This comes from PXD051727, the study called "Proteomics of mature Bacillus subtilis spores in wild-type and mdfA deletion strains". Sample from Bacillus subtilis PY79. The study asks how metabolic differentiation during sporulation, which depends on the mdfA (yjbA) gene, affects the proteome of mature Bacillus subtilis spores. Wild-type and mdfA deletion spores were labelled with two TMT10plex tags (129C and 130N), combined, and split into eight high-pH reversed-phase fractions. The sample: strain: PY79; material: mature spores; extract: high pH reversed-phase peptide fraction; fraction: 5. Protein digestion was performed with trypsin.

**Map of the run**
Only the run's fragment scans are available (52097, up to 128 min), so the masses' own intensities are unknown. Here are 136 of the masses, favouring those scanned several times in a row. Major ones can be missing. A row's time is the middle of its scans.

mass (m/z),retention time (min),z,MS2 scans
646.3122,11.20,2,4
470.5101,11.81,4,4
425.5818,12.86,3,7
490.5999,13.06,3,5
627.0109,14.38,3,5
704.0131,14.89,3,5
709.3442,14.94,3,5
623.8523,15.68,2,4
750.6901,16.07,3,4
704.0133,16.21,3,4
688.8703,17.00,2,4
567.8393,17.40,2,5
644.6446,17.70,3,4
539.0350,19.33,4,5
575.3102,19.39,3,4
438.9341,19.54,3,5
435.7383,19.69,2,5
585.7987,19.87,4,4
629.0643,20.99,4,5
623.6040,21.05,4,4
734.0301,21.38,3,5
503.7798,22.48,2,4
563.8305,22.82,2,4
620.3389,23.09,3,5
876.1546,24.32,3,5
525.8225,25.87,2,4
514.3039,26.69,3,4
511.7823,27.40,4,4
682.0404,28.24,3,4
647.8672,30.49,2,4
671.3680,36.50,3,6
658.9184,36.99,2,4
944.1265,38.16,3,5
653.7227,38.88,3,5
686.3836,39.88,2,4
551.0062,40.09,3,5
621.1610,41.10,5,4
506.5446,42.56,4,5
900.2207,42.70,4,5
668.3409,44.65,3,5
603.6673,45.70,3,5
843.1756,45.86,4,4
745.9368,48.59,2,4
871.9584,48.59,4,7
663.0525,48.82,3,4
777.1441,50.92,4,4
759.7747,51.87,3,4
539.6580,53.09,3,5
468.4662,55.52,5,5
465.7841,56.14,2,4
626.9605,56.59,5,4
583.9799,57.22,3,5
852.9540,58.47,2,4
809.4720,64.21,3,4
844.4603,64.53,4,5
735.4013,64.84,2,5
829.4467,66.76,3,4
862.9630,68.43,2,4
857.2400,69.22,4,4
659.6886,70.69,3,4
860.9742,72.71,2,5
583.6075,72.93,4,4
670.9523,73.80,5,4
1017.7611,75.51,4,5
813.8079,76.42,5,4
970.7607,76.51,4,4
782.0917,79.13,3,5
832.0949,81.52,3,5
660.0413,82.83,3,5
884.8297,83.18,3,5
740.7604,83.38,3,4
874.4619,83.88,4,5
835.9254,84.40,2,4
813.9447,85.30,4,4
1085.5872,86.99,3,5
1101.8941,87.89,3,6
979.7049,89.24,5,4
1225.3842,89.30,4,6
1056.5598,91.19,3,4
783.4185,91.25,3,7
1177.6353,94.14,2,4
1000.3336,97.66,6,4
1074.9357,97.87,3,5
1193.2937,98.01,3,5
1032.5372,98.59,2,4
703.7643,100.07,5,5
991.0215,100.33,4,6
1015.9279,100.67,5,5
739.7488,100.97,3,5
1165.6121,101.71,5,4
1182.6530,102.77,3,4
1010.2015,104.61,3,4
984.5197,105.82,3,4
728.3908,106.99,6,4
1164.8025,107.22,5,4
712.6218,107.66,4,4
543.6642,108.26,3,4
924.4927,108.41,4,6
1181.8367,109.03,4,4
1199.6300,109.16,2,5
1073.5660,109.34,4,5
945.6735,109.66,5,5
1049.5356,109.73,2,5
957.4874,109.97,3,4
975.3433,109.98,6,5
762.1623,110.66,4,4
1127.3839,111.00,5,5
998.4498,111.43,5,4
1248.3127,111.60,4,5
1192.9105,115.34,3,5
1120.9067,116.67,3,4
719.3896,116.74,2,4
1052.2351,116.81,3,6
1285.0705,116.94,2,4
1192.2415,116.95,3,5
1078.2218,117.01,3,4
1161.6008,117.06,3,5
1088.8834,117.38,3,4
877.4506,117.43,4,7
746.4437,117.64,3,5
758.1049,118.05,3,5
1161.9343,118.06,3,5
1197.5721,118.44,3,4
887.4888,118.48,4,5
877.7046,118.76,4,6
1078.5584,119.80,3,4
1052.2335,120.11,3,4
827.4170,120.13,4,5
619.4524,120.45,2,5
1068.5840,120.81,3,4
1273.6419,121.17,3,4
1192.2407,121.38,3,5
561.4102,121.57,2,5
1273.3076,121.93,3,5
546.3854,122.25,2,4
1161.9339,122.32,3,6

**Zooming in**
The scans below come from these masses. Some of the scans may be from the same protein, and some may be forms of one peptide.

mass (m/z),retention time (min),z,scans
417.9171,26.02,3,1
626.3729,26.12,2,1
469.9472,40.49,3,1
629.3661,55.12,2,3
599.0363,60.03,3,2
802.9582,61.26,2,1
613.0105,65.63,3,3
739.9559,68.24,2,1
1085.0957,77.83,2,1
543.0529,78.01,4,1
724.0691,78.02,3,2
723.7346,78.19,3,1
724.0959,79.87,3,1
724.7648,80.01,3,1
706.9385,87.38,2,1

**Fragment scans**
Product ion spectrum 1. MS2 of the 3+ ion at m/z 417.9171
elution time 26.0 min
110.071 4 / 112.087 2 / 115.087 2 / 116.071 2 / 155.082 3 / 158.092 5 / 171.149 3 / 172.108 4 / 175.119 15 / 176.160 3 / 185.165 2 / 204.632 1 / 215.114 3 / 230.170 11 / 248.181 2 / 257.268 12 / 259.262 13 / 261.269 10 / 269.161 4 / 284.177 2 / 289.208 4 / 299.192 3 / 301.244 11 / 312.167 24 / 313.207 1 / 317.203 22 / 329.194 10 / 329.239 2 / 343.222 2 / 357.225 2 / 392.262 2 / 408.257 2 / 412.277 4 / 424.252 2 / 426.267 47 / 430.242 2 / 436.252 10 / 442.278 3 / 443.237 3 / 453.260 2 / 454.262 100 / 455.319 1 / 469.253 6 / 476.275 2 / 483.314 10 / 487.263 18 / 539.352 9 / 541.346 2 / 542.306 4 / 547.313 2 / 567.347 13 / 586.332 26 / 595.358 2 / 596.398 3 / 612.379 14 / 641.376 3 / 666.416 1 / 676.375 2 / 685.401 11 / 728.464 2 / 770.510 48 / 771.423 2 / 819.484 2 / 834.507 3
Rank 1: [TMT6plex]-SHIVVGTPGR
Chance of being right: 99%
Source protein: ATP-dependent RNA helicase DbpA (dbpA, P42305)
Identified fragments:
110.07  imm H
112.09  imm R-NH3
155.08  PG internal
158.09  y1-NH3
175.12  y1
215.11  y2-NH3
230.17  cleaved tag
284.18  b3^2+
289.21  a1
312.17  y3-NH3
317.20  b1
329.19  y3
426.27  a2
430.24  y4
436.25  b2-H2O
454.26  b2
469.25  y5-H2O
487.26  y5
539.35  a3
567.35  b3
586.33  y6
666.42  b4
685.40  y7

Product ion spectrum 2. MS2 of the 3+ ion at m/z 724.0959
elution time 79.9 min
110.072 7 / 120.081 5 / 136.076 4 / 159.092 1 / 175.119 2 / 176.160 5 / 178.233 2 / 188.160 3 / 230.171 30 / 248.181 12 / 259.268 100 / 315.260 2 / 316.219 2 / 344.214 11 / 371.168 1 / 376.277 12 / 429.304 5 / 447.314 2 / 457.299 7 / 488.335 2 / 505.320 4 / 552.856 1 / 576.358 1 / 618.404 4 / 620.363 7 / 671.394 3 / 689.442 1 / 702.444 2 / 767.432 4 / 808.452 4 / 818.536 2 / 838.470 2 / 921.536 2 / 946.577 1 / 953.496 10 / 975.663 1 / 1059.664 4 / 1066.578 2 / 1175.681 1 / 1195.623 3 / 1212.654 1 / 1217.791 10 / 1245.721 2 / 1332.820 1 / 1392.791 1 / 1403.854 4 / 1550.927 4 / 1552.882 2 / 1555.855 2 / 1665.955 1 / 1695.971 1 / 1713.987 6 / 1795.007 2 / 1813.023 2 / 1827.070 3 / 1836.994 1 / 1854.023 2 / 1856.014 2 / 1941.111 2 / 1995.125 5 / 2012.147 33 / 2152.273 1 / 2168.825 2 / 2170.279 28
Rank 1: [TMT6plex]-NIYFADIEK[TMT6plex]LEK[TMT6plex]
Chance of being right: 99%
Source protein: Putative 8-oxo-dGTP diphosphatase YtkD (ytkD, O35013)
Identified fragments:
120.08  imm F
136.08  imm Y
230.17  cleaved tag
316.22  a1
344.21  b1
376.28  y1
429.30  a2
457.30  b2
488.34  y4^2+
505.32  y2
552.86  y5^2+
618.40  y3
620.36  b3
767.43  b4
838.47  b5
953.50  b6
975.66  y4
1066.58  b7
1195.62  b8
1217.79  y6
1332.82  y7
1403.85  y8
1550.93  y9
1552.88  b9
1665.96  b10
1695.97  y10-H2O
1713.99  y10
1795.01  b11
1827.07  y11
2170.28  parent

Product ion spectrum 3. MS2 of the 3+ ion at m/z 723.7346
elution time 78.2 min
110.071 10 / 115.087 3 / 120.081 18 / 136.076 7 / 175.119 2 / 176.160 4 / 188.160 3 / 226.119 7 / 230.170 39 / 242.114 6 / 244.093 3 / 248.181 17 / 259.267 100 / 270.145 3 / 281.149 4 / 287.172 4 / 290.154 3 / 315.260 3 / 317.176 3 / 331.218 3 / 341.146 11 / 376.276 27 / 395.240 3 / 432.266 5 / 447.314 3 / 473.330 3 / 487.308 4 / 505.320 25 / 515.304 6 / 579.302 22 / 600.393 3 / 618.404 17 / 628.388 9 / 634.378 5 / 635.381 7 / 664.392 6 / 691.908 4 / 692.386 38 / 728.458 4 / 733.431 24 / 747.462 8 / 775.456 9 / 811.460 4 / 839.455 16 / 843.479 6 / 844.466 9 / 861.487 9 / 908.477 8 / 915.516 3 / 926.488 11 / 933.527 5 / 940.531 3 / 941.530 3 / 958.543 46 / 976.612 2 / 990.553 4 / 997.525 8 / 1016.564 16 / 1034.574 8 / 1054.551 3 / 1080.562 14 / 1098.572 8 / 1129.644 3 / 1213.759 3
Rank 1: [TMT6plex]-TTM[Oxidation]LFSATLPQDIEK[TMT6plex]
Chance of being right: 99%
Source protein: ATP-dependent RNA helicase DbpA (dbpA, P42305)
Identified fragments:
120.08  imm F
226.12  PQ internal
230.17  cleaved tag
244.09  QD internal
331.22  b1
341.15  PQD internal
376.28  y1
432.27  b2
487.31  y2-H2O
505.32  y2
515.30  b3-CH4SO
579.30  b3
600.39  y3-H2O
618.40  y3
628.39  b4-CH4SO
664.39  a4
692.39  b4
733.43  y4
775.46  b5-CH4SO
811.46  a5
839.46  b5
843.48  y5-H2O
844.47  y5-NH3
861.49  y5
908.48  b6-H2O
926.49  b6
933.53  b7-CH4SO
940.53  y6-H2O
941.53  y6-H2O isotope
958.54  y6
997.53  b7
1034.57  b8-CH4SO
1080.56  b8-H2O
1098.57  b8

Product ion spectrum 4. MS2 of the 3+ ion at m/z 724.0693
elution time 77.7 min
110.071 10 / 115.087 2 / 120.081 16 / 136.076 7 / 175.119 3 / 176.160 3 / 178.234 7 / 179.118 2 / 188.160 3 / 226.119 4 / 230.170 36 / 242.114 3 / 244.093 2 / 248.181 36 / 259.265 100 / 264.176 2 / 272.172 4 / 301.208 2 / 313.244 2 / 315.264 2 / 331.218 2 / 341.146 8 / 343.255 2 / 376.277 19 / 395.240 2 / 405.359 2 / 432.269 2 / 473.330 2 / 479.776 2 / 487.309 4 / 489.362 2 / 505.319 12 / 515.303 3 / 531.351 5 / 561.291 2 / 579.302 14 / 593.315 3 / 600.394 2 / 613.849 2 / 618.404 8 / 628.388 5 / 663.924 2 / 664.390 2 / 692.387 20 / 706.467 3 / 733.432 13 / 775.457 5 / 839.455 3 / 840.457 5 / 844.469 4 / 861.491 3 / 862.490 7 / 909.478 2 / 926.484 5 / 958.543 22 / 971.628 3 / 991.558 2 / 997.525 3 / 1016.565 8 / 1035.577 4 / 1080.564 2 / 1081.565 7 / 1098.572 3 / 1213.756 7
Rank 1: [TMT6plex]-TTM[Oxidation]LFSATLPQDIEK[TMT6plex] selected as M+1
Chance of being right: 99%
Source protein: ATP-dependent RNA helicase DbpA (dbpA, P42305)
Identified fragments:
120.08  imm F
230.17  cleaved tag
331.22  b1
341.15  PQD internal
376.28  y1
432.27  b2
479.78  y6^2+
487.31  y2-H2O
505.32  y2
515.30  b3-CH4SO
561.29  b3-H2O
579.30  b3
600.39  y3-H2O
613.85  y9-NH3^2+
618.40  y3
628.39  b4-CH4SO
664.39  a4
692.39  b4
733.43  y4
775.46  b5-CH4SO
839.46  b5
840.46  b5 isotope
844.47  y5-NH3
861.49  y5
862.49  b6-CH4SO
926.48  b6
958.54  y6
997.53  b7
1080.56  b8-H2O
1081.57  b8-H2O isotope
1098.57  b8

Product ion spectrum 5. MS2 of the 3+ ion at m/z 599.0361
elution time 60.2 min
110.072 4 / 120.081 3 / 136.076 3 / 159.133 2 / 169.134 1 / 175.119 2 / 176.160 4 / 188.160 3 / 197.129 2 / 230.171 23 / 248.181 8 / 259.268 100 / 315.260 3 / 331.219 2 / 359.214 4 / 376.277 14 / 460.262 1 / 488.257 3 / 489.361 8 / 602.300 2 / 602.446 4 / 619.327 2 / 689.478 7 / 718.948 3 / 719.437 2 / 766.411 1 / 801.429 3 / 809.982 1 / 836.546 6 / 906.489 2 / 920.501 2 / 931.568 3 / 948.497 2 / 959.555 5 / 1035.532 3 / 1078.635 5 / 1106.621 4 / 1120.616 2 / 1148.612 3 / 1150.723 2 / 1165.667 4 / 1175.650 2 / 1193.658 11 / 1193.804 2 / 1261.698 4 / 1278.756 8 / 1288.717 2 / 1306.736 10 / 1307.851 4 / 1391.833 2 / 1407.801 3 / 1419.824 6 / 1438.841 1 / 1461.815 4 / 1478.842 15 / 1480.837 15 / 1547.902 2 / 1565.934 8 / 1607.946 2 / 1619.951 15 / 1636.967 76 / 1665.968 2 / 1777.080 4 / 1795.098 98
Rank 1: [TMT6plex]-EENK[TMT6plex]FSLLK[TMT6plex]
Chance of being right: 99%
Source protein: ATP-dependent RNA helicase DbpA (dbpA, P42305)
Identified fragments:
120.08  imm F
230.17  cleaved tag
331.22  a1
359.21  b1
376.28  y1
460.26  a2
488.26  b2
489.36  y2
602.30  b3
602.45  y3
689.48  y4
718.95  y8^2+
836.55  y5
931.57  a4
959.56  b4
1078.64  a5
1106.62  b5
1165.67  a6
1175.65  b6-H2O
1193.66  b6
1193.80  y6
1278.76  a7
1306.74  b7
1307.85  y7
1391.83  a8
1419.82  b8
1795.10  parent

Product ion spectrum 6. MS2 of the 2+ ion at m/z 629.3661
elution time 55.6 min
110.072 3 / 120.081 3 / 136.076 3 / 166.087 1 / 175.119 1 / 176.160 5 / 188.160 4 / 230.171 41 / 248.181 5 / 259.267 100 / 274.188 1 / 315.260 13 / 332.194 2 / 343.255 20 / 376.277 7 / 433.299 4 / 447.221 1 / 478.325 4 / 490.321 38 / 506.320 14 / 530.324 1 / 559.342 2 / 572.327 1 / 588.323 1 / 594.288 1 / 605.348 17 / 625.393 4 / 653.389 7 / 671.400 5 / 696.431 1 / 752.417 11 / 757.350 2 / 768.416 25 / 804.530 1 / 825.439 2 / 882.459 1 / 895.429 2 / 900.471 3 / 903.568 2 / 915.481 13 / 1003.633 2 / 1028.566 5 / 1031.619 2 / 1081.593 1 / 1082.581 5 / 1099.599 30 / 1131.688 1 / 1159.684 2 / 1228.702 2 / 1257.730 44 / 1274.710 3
Rank 1: [TMT6plex]-LYFN[Deamidated]GGK[TMT6plex]
Chance of being right: 99%
Source protein: ATP-dependent RNA helicase DbpA (dbpA, P42305)
Identified fragments:
120.08  imm F
136.08  imm Y
230.17  cleaved tag
315.26  a1
343.26  b1
376.28  y1
433.30  y2
478.33  a2
490.32  y3
506.32  b2
588.32  y4-NH3
605.35  y4
625.39  a3
653.39  b3
752.42  y5
768.42  b4
825.44  b5
882.46  b6
915.48  y6
1257.73  parent

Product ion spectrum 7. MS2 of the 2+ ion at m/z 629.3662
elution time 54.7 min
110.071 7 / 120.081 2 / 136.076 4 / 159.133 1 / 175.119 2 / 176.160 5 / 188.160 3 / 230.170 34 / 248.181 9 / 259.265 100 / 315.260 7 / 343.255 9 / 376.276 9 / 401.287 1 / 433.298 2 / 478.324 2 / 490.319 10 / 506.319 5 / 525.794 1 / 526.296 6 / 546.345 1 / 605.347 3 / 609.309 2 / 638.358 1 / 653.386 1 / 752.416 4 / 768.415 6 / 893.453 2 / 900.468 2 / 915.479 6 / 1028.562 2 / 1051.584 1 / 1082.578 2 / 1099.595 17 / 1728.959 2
Same precursor as scan 6. Recurring here: scan 6's b3, b4, y1, y2, y3, y4, y5 and y6.
Rank 1: [TMT6plex]-LYFN[Deamidated]GGK[TMT6plex]
Chance of being right: 99%
Source protein: ATP-dependent RNA helicase DbpA (dbpA, P42305)
Identified fragments:
120.08  imm F
136.08  imm Y
230.17  cleaved tag
315.26  a1
343.26  b1
376.28  y1
433.30  y2
478.32  a2
490.32  y3
506.32  b2
605.35  y4
653.39  b3
752.42  y5
768.42  b4
915.48  y6

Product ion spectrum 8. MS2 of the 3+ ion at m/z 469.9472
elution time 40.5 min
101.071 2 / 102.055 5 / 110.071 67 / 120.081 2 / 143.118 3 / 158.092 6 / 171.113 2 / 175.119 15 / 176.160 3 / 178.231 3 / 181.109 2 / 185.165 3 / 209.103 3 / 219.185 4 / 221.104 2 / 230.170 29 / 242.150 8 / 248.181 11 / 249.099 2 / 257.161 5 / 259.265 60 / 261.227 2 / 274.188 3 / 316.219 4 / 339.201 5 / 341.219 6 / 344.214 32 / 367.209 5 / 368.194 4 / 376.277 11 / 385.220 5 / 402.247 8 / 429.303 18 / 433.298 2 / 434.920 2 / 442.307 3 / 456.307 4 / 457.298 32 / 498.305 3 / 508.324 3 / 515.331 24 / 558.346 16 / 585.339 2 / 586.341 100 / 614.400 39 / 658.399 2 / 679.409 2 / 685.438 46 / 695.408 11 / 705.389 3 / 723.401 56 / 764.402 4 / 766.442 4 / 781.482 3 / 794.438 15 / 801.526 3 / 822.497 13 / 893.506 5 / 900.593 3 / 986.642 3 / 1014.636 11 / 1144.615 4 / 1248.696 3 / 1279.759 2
Rank 1: [TMT6plex]-NIEHAVIQVR
Chance of being right: 99%
Source protein: ATP-dependent RNA helicase DbpA (dbpA, P42305)
Identified fragments:
101.07  imm Q
102.06  imm E
110.07  imm H
143.12  AV-CO internal
158.09  y1-NH3
171.11  AV internal
175.12  y1
181.11  HA-CO internal
209.10  HA internal
230.17  cleaved tag
242.15  IQ internal
257.16  y2-NH3
274.19  y2
316.22  a1
341.22  VIQ internal
344.21  b1
385.22  y3-NH3
402.25  y3
429.30  a2
457.30  b2
498.31  y4-NH3
515.33  y4
558.35  a3
586.34  b3
614.40  y5
685.44  y6
695.41  a4
705.39  b4-H2O
723.40  b4
766.44  a5
794.44  b5
822.50  y7
893.51  b6

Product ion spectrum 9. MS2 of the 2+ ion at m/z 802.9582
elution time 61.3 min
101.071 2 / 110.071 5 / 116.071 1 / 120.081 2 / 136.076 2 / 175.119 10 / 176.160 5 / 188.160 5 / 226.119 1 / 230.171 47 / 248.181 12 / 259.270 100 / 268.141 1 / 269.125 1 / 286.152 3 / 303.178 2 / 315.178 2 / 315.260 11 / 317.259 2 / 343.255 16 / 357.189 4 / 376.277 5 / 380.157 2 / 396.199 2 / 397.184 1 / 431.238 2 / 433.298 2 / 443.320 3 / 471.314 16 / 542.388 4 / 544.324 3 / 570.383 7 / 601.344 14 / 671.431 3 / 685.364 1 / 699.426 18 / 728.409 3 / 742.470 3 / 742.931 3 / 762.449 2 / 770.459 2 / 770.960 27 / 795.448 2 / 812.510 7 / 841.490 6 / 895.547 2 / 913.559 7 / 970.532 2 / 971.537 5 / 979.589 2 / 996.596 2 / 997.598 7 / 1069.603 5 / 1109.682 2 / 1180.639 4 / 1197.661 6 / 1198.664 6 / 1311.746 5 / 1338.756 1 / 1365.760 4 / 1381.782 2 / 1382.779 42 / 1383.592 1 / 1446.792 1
Rank 1: [TMT6plex]-LQVELTM[Oxidation]IQQR selected as M+1
Chance of being right: 99%
Source protein: Signal transduction histidine-protein kinase/phosphatase DegS (degS, P13799)
Identified fragments:
101.07  imm Q
175.12  y1
230.17  cleaved tag
286.15  y2-NH3
303.18  y2
315.26  a1
343.26  b1
431.24  y3
443.32  a2
471.31  b2
542.39  a3
544.32  y4
570.38  b3
671.43  a4
699.43  b4
728.41  y6-CH4SO
770.46  parent-CH4SO^2+
770.96  parent-CH4SO^2+ isotope
812.51  b5
841.49  y7-CH4SO
895.55  b6-H2O
913.56  b6
970.53  y8-CH4SO
971.54  y8-CH4SO isotope
996.60  b7-CH4SO
997.60  b7-CH4SO isotope
1069.60  y9-CH4SO
1109.68  b8-CH4SO
1197.66  y10-CH4SO
1198.66  y10-CH4SO isotope

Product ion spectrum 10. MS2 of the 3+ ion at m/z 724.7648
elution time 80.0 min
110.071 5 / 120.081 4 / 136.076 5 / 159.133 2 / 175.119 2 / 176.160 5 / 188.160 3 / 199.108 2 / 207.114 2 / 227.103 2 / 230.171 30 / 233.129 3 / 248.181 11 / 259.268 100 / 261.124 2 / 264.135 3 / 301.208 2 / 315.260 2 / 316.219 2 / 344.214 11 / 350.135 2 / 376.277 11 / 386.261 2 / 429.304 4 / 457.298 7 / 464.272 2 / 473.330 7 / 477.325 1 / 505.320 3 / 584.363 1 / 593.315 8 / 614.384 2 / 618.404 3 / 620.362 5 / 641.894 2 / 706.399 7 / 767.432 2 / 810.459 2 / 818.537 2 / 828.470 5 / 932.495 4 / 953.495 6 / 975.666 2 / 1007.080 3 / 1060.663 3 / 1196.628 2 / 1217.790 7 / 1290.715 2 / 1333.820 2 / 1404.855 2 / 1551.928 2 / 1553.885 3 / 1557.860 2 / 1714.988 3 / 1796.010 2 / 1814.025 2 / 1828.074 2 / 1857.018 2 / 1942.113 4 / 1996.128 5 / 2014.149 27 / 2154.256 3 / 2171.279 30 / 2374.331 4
Rank 1: [TMT6plex]-NIYFADIEK[TMT6plex]LEK[TMT6plex] selected as M+2
Chance of being right: 99%
Source protein: Putative 8-oxo-dGTP diphosphatase YtkD (ytkD, O35013)
Identified fragments:
120.08  imm F
136.08  imm Y
230.17  cleaved tag
316.22  a1
344.21  b1
376.28  y1
429.30  a2
457.30  b2
505.32  y2
618.40  y3
620.36  b3
767.43  b4
953.50  b6
975.67  y4
1217.79  y6

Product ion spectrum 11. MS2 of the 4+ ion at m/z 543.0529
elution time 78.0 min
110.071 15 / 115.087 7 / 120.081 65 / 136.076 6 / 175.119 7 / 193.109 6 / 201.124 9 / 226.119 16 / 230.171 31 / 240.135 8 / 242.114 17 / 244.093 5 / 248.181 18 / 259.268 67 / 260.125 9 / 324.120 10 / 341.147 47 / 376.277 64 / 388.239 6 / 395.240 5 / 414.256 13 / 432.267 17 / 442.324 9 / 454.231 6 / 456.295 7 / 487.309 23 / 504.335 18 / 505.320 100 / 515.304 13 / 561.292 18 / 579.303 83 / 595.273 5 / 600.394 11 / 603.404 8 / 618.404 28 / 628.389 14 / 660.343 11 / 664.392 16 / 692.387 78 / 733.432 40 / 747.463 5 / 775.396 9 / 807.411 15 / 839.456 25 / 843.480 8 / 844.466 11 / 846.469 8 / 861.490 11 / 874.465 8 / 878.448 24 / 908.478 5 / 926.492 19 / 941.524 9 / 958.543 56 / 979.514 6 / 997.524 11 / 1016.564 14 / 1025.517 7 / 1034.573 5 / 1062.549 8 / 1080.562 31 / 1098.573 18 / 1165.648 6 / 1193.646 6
The same neutral mass as scan 3, at another charge and at about the same time. Recurring here: that scan's b7, b8, y1, y2, y3, y4, y5 and y6.
Rank 1: [TMT6plex]-TTM[Oxidation]LFSATLPQDIEK[TMT6plex]
Chance of being right: 99%
Source protein: ATP-dependent RNA helicase DbpA (dbpA, P42305)
Identified fragments:
120.08  imm F
226.12  PQ internal
230.17  cleaved tag
242.11  SAT-H2O internal
244.09  QD internal
260.13  SAT internal
341.15  PQD internal
376.28  y1
414.26  b2-H2O
432.27  b2
454.23  LPQD internal
487.31  y2-H2O
505.32  y2
515.30  b3-CH4SO
561.29  b3-H2O
579.30  b3
600.39  y3-H2O
618.40  y3
628.39  b4-CH4SO
664.39  a4
692.39  b4
733.43  y4
839.46  b5
843.48  y5-H2O
844.47  y5-NH3
861.49  y5
908.48  b6-H2O
926.49  b6
941.52  y6-NH3
958.54  y6
979.51  b7-H2O
997.52  b7
1034.57  b8-CH4SO
1080.56  b8-H2O
1098.57  b8
1193.65  b9-H2O

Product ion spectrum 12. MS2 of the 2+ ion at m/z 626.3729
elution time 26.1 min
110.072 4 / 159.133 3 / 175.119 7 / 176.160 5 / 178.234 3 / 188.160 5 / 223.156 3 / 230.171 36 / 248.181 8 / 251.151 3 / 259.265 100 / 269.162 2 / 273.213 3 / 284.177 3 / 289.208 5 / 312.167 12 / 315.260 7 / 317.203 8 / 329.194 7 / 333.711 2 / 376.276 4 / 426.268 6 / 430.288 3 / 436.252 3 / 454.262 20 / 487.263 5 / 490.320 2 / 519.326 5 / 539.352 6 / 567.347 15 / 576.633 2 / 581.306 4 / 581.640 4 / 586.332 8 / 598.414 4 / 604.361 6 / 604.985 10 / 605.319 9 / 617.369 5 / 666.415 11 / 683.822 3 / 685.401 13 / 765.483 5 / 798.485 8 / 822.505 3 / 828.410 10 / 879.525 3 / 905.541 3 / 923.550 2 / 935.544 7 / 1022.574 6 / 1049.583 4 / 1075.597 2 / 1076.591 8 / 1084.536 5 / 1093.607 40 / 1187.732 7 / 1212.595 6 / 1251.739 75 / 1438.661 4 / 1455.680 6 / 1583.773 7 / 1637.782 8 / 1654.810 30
The same neutral mass as scan 1, in a different charge state and at about the same time. Shared peaks include that scan's b2, b3, b4, y1, y3, y5, y6 and y7.
Rank 1: [TMT6plex]-SHIVVGTPGR
Chance of being right: 99%
Source protein: ATP-dependent RNA helicase DbpA (dbpA, P42305)
Identified fragments:
110.07  imm H
175.12  y1
230.17  cleaved tag
289.21  a1
312.17  y3-NH3
317.20  b1
329.19  y3
426.27  a2
436.25  b2-H2O
454.26  b2
487.26  y5
539.35  a3
567.35  b3
586.33  y6
617.37  parent-H2O^2+
666.42  b4
685.40  y7
765.48  b5
798.49  y8
822.51  b6
905.54  b7-H2O
923.55  b7
935.54  y9
1251.74  parent

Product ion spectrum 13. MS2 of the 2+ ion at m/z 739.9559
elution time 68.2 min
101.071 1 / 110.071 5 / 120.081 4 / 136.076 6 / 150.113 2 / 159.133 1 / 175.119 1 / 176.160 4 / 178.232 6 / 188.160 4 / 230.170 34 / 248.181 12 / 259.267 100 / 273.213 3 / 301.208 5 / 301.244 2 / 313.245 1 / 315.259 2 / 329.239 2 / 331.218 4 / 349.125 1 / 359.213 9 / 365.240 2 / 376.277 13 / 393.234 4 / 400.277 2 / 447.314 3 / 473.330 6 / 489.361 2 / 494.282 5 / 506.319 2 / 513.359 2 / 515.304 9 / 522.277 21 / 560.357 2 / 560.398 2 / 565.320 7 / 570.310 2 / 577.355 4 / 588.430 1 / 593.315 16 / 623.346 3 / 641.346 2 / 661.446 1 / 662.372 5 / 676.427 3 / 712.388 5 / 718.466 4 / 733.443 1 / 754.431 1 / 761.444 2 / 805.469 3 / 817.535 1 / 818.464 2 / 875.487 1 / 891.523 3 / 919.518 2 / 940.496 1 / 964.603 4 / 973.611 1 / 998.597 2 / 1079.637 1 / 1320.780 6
Rank 1: [TMT6plex]-AVDFVGTIAK[TMT6plex]
Chance of being right: 99%
Source protein: ATP-dependent RNA helicase DbpA (dbpA, P42305)
Identified fragments:
120.08  imm F
230.17  cleaved tag
273.21  a1
301.21  b1
376.28  y1
400.28  b2
447.31  y2
515.30  b3
560.40  y3
661.45  y4
662.37  b4
718.47  y5
733.44  a5
761.44  b5
817.54  y6
818.46  b6
919.52  b7
964.60  y7
1079.64  y8

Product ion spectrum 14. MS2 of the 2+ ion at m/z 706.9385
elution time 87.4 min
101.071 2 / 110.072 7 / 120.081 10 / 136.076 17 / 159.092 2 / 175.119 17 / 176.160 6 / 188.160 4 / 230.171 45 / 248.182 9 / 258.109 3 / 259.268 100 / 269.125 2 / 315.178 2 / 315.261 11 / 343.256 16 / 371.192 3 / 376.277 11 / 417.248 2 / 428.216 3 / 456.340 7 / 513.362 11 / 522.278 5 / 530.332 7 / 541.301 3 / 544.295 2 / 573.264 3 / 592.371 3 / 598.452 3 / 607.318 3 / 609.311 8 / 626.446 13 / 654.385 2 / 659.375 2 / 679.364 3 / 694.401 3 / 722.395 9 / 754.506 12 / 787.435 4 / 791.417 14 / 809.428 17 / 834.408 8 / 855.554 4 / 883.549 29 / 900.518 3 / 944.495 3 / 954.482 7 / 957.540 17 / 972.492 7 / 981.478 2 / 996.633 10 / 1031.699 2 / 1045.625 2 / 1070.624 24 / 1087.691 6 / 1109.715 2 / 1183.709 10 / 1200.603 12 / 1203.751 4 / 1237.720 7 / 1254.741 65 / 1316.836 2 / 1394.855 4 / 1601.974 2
Rank 1: [TMT6plex]-LLGLQEIIER
Chance of being right: 99%
Source protein: Signal transduction histidine-protein kinase/phosphatase DegS (degS, P13799)
Identified fragments:
101.07  imm Q
175.12  y1
230.17  cleaved tag
315.26  a1
343.26  b1
371.19  LQE internal
417.25  y3
428.22  GLQE internal
456.34  b2
513.36  b3
530.33  y4
598.45  a4
626.45  b4
659.38  y5
754.51  b5
787.44  y6
855.55  a6
883.55  b6
900.52  y7
957.54  y8
996.63  b7
1070.62  y9
1109.72  b8

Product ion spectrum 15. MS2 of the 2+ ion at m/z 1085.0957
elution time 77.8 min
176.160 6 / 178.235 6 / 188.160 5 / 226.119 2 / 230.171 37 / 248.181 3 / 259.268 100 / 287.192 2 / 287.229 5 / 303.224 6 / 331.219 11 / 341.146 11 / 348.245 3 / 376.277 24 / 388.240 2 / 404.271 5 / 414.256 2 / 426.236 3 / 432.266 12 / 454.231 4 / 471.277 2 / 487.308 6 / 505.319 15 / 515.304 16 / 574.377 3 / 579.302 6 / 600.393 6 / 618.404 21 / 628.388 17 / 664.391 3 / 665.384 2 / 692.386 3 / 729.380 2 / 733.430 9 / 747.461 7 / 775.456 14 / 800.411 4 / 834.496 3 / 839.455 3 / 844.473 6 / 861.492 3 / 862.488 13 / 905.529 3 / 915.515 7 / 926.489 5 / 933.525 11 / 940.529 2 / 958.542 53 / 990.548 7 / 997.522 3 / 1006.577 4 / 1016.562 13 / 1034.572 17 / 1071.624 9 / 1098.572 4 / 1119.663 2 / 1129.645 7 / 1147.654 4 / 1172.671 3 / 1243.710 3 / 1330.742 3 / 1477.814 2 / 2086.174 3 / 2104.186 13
The same neutral mass as scan 3, in a different charge state and at about the same time. The peaks in common include that scan's b7, b8, y1, y2, y3, y4, y5 and y6.
Rank 1: [TMT6plex]-TTM[Oxidation]LFSATLPQDIEK[TMT6plex]
Chance of being right: 99%
Source protein: ATP-dependent RNA helicase DbpA (dbpA, P42305)
Identified fragments:
230.17  cleaved tag
303.22  a1
331.22  b1
341.15  PQD internal
376.28  y1
404.27  a2
414.26  b2-H2O
432.27  b2
454.23  LPQD internal
487.31  y2-H2O
505.32  y2
515.30  b3-CH4SO
579.30  b3
600.39  y3-H2O
618.40  y3
628.39  b4-CH4SO
664.39  a4
692.39  b4
733.43  y4
775.46  b5-CH4SO
839.46  b5
861.49  y5
862.49  b6-CH4SO
926.49  b6
933.53  b7-CH4SO
940.53  y6-H2O
958.54  y6
997.52  b7
1034.57  b8-CH4SO
1071.62  y7
1098.57  b8
1147.65  b9-CH4SO
1172.67  y8
1243.71  y9
1330.74  y10
1477.81  y11

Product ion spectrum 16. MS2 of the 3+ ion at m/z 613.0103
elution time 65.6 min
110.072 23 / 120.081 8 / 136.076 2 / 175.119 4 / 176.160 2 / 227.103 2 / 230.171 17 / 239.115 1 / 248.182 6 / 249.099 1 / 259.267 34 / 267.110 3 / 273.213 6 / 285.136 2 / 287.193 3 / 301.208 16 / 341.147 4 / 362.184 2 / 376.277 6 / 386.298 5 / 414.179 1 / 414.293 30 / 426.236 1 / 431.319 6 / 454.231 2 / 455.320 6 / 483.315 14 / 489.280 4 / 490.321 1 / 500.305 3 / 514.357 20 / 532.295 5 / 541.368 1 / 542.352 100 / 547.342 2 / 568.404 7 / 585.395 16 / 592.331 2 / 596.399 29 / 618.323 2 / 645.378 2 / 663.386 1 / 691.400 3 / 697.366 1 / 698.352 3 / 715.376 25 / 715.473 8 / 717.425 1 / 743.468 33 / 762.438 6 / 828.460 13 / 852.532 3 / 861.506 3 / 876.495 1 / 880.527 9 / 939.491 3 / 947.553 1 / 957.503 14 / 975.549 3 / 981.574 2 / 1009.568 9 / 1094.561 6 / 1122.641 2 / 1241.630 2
Rank 1: [TMT6plex]-GPVLFHELPENLSR
Chance of being right: 99%
Source protein: Putative 8-oxo-dGTP diphosphatase YtkD (ytkD, O35013)
Identified fragments:
110.07  imm H
120.08  imm F
175.12  y1
230.17  cleaved tag
287.19  b1
341.15  PEN internal
414.18  FHE internal
454.23  LPEN internal
455.32  a3
483.32  b3
489.28  y4
568.40  a4
596.40  b4
618.32  y5
697.37  y6-H2O
698.35  y6-NH3
715.38  y6
715.47  a5
743.47  b5
828.46  y7
852.53  a6
880.53  b6
939.49  y8-H2O
957.50  y8
981.57  a7
1009.57  b7
1094.56  y9
1241.63  y10

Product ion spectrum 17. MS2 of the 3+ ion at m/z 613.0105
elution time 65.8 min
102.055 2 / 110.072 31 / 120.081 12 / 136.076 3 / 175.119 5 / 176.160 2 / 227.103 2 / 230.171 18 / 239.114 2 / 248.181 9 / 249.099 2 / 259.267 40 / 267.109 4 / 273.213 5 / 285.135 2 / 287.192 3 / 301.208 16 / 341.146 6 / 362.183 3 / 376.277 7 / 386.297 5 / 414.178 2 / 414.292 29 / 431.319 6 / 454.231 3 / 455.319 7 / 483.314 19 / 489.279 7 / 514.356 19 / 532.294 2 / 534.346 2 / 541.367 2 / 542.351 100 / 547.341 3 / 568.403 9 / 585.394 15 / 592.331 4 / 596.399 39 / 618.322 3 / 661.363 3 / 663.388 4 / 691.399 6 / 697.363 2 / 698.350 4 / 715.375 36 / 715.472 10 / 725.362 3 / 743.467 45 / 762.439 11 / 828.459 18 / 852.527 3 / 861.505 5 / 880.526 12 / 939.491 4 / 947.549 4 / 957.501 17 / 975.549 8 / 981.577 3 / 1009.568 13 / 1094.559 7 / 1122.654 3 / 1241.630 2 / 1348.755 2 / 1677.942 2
Same precursor as scan 16 and at about the same time. Shared peaks include that scan's y1, y4, y5, y6, y7, y8, y9 and y10.
Rank 1: [TMT6plex]-GPVLFHELPENLSR
Chance of being right: 99%
Source protein: Putative 8-oxo-dGTP diphosphatase YtkD (ytkD, O35013)
Identified fragments:
102.06  imm E
110.07  imm H
120.08  imm F
175.12  y1
227.10  PE internal
230.17  cleaved tag
239.11  HE-CO internal
249.10  HE-H2O internal
267.11  HE internal
285.14  FH internal
287.19  b1
341.15  PEN internal
414.18  FHE internal
454.23  LPEN internal
455.32  a3
483.31  b3
489.28  y4
568.40  a4
596.40  b4
618.32  y5
697.36  y6-H2O
698.35  y6-NH3
715.38  y6
715.47  a5
743.47  b5
828.46  y7
852.53  a6
880.53  b6
939.49  y8-H2O
957.50  y8
981.58  a7
1009.57  b7
1094.56  y9
1122.65  b8
1241.63  y10
1348.76  b10

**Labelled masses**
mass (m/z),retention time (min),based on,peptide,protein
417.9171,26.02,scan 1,[TMT6plex]-SHIVVGTPGR,dbpA
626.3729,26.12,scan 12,[TMT6plex]-SHIVVGTPGR,dbpA
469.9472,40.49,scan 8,[TMT6plex]-NIEHAVIQVR,dbpA
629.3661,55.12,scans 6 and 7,[TMT6plex]-LYFN[Deamidated]GGK[TMT6plex],dbpA
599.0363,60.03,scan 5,[TMT6plex]-EENK[TMT6plex]FSLLK[TMT6plex],dbpA
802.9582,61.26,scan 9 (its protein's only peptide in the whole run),[TMT6plex]-LQVELTM[Oxidation]IQQR selected as M+1,degS (rests on one peptide)
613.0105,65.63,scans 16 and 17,[TMT6plex]-GPVLFHELPENLSR,ytkD
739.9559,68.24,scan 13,[TMT6plex]-AVDFVGTIAK[TMT6plex],dbpA
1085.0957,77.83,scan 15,[TMT6plex]-TTM[Oxidation]LFSATLPQDIEK[TMT6plex],dbpA
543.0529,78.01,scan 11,[TMT6plex]-TTM[Oxidation]LFSATLPQDIEK[TMT6plex],dbpA
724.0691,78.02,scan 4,[TMT6plex]-TTM[Oxidation]LFSATLPQDIEK[TMT6plex] selected as M+1,dbpA
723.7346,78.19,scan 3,[TMT6plex]-TTM[Oxidation]LFSATLPQDIEK[TMT6plex],dbpA
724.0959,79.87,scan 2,[TMT6plex]-NIYFADIEK[TMT6plex]LEK[TMT6plex],ytkD
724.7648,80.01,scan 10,[TMT6plex]-NIYFADIEK[TMT6plex]LEK[TMT6plex] selected as M+2,ytkD
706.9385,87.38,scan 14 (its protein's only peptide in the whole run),[TMT6plex]-LLGLQEIIER,degS (rests on one peptide)

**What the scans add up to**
- Scans 1, 3, 4, 5, 6, 7, 8, 11, 12, 13 and 15: 6 peptides of ATP-dependent RNA helicase DbpA (dbpA, P42305). These scans cover residues 121-130, 177-191, 214-232, 406-412 and 418-427 of its 479 residues.
- Scans 2, 10, 16 and 17: 2 peptides of Putative 8-oxo-dGTP diphosphatase YtkD (ytkD, O35013). These scans cover residues 98-109 and 118-131 of its 158 residues.
- Scans 9 and 14: 2 peptides of Signal transduction histidine-protein kinase/phosphatase DegS (degS, P13799). These scans cover residues 100-110 and 125-134 of its 385 residues.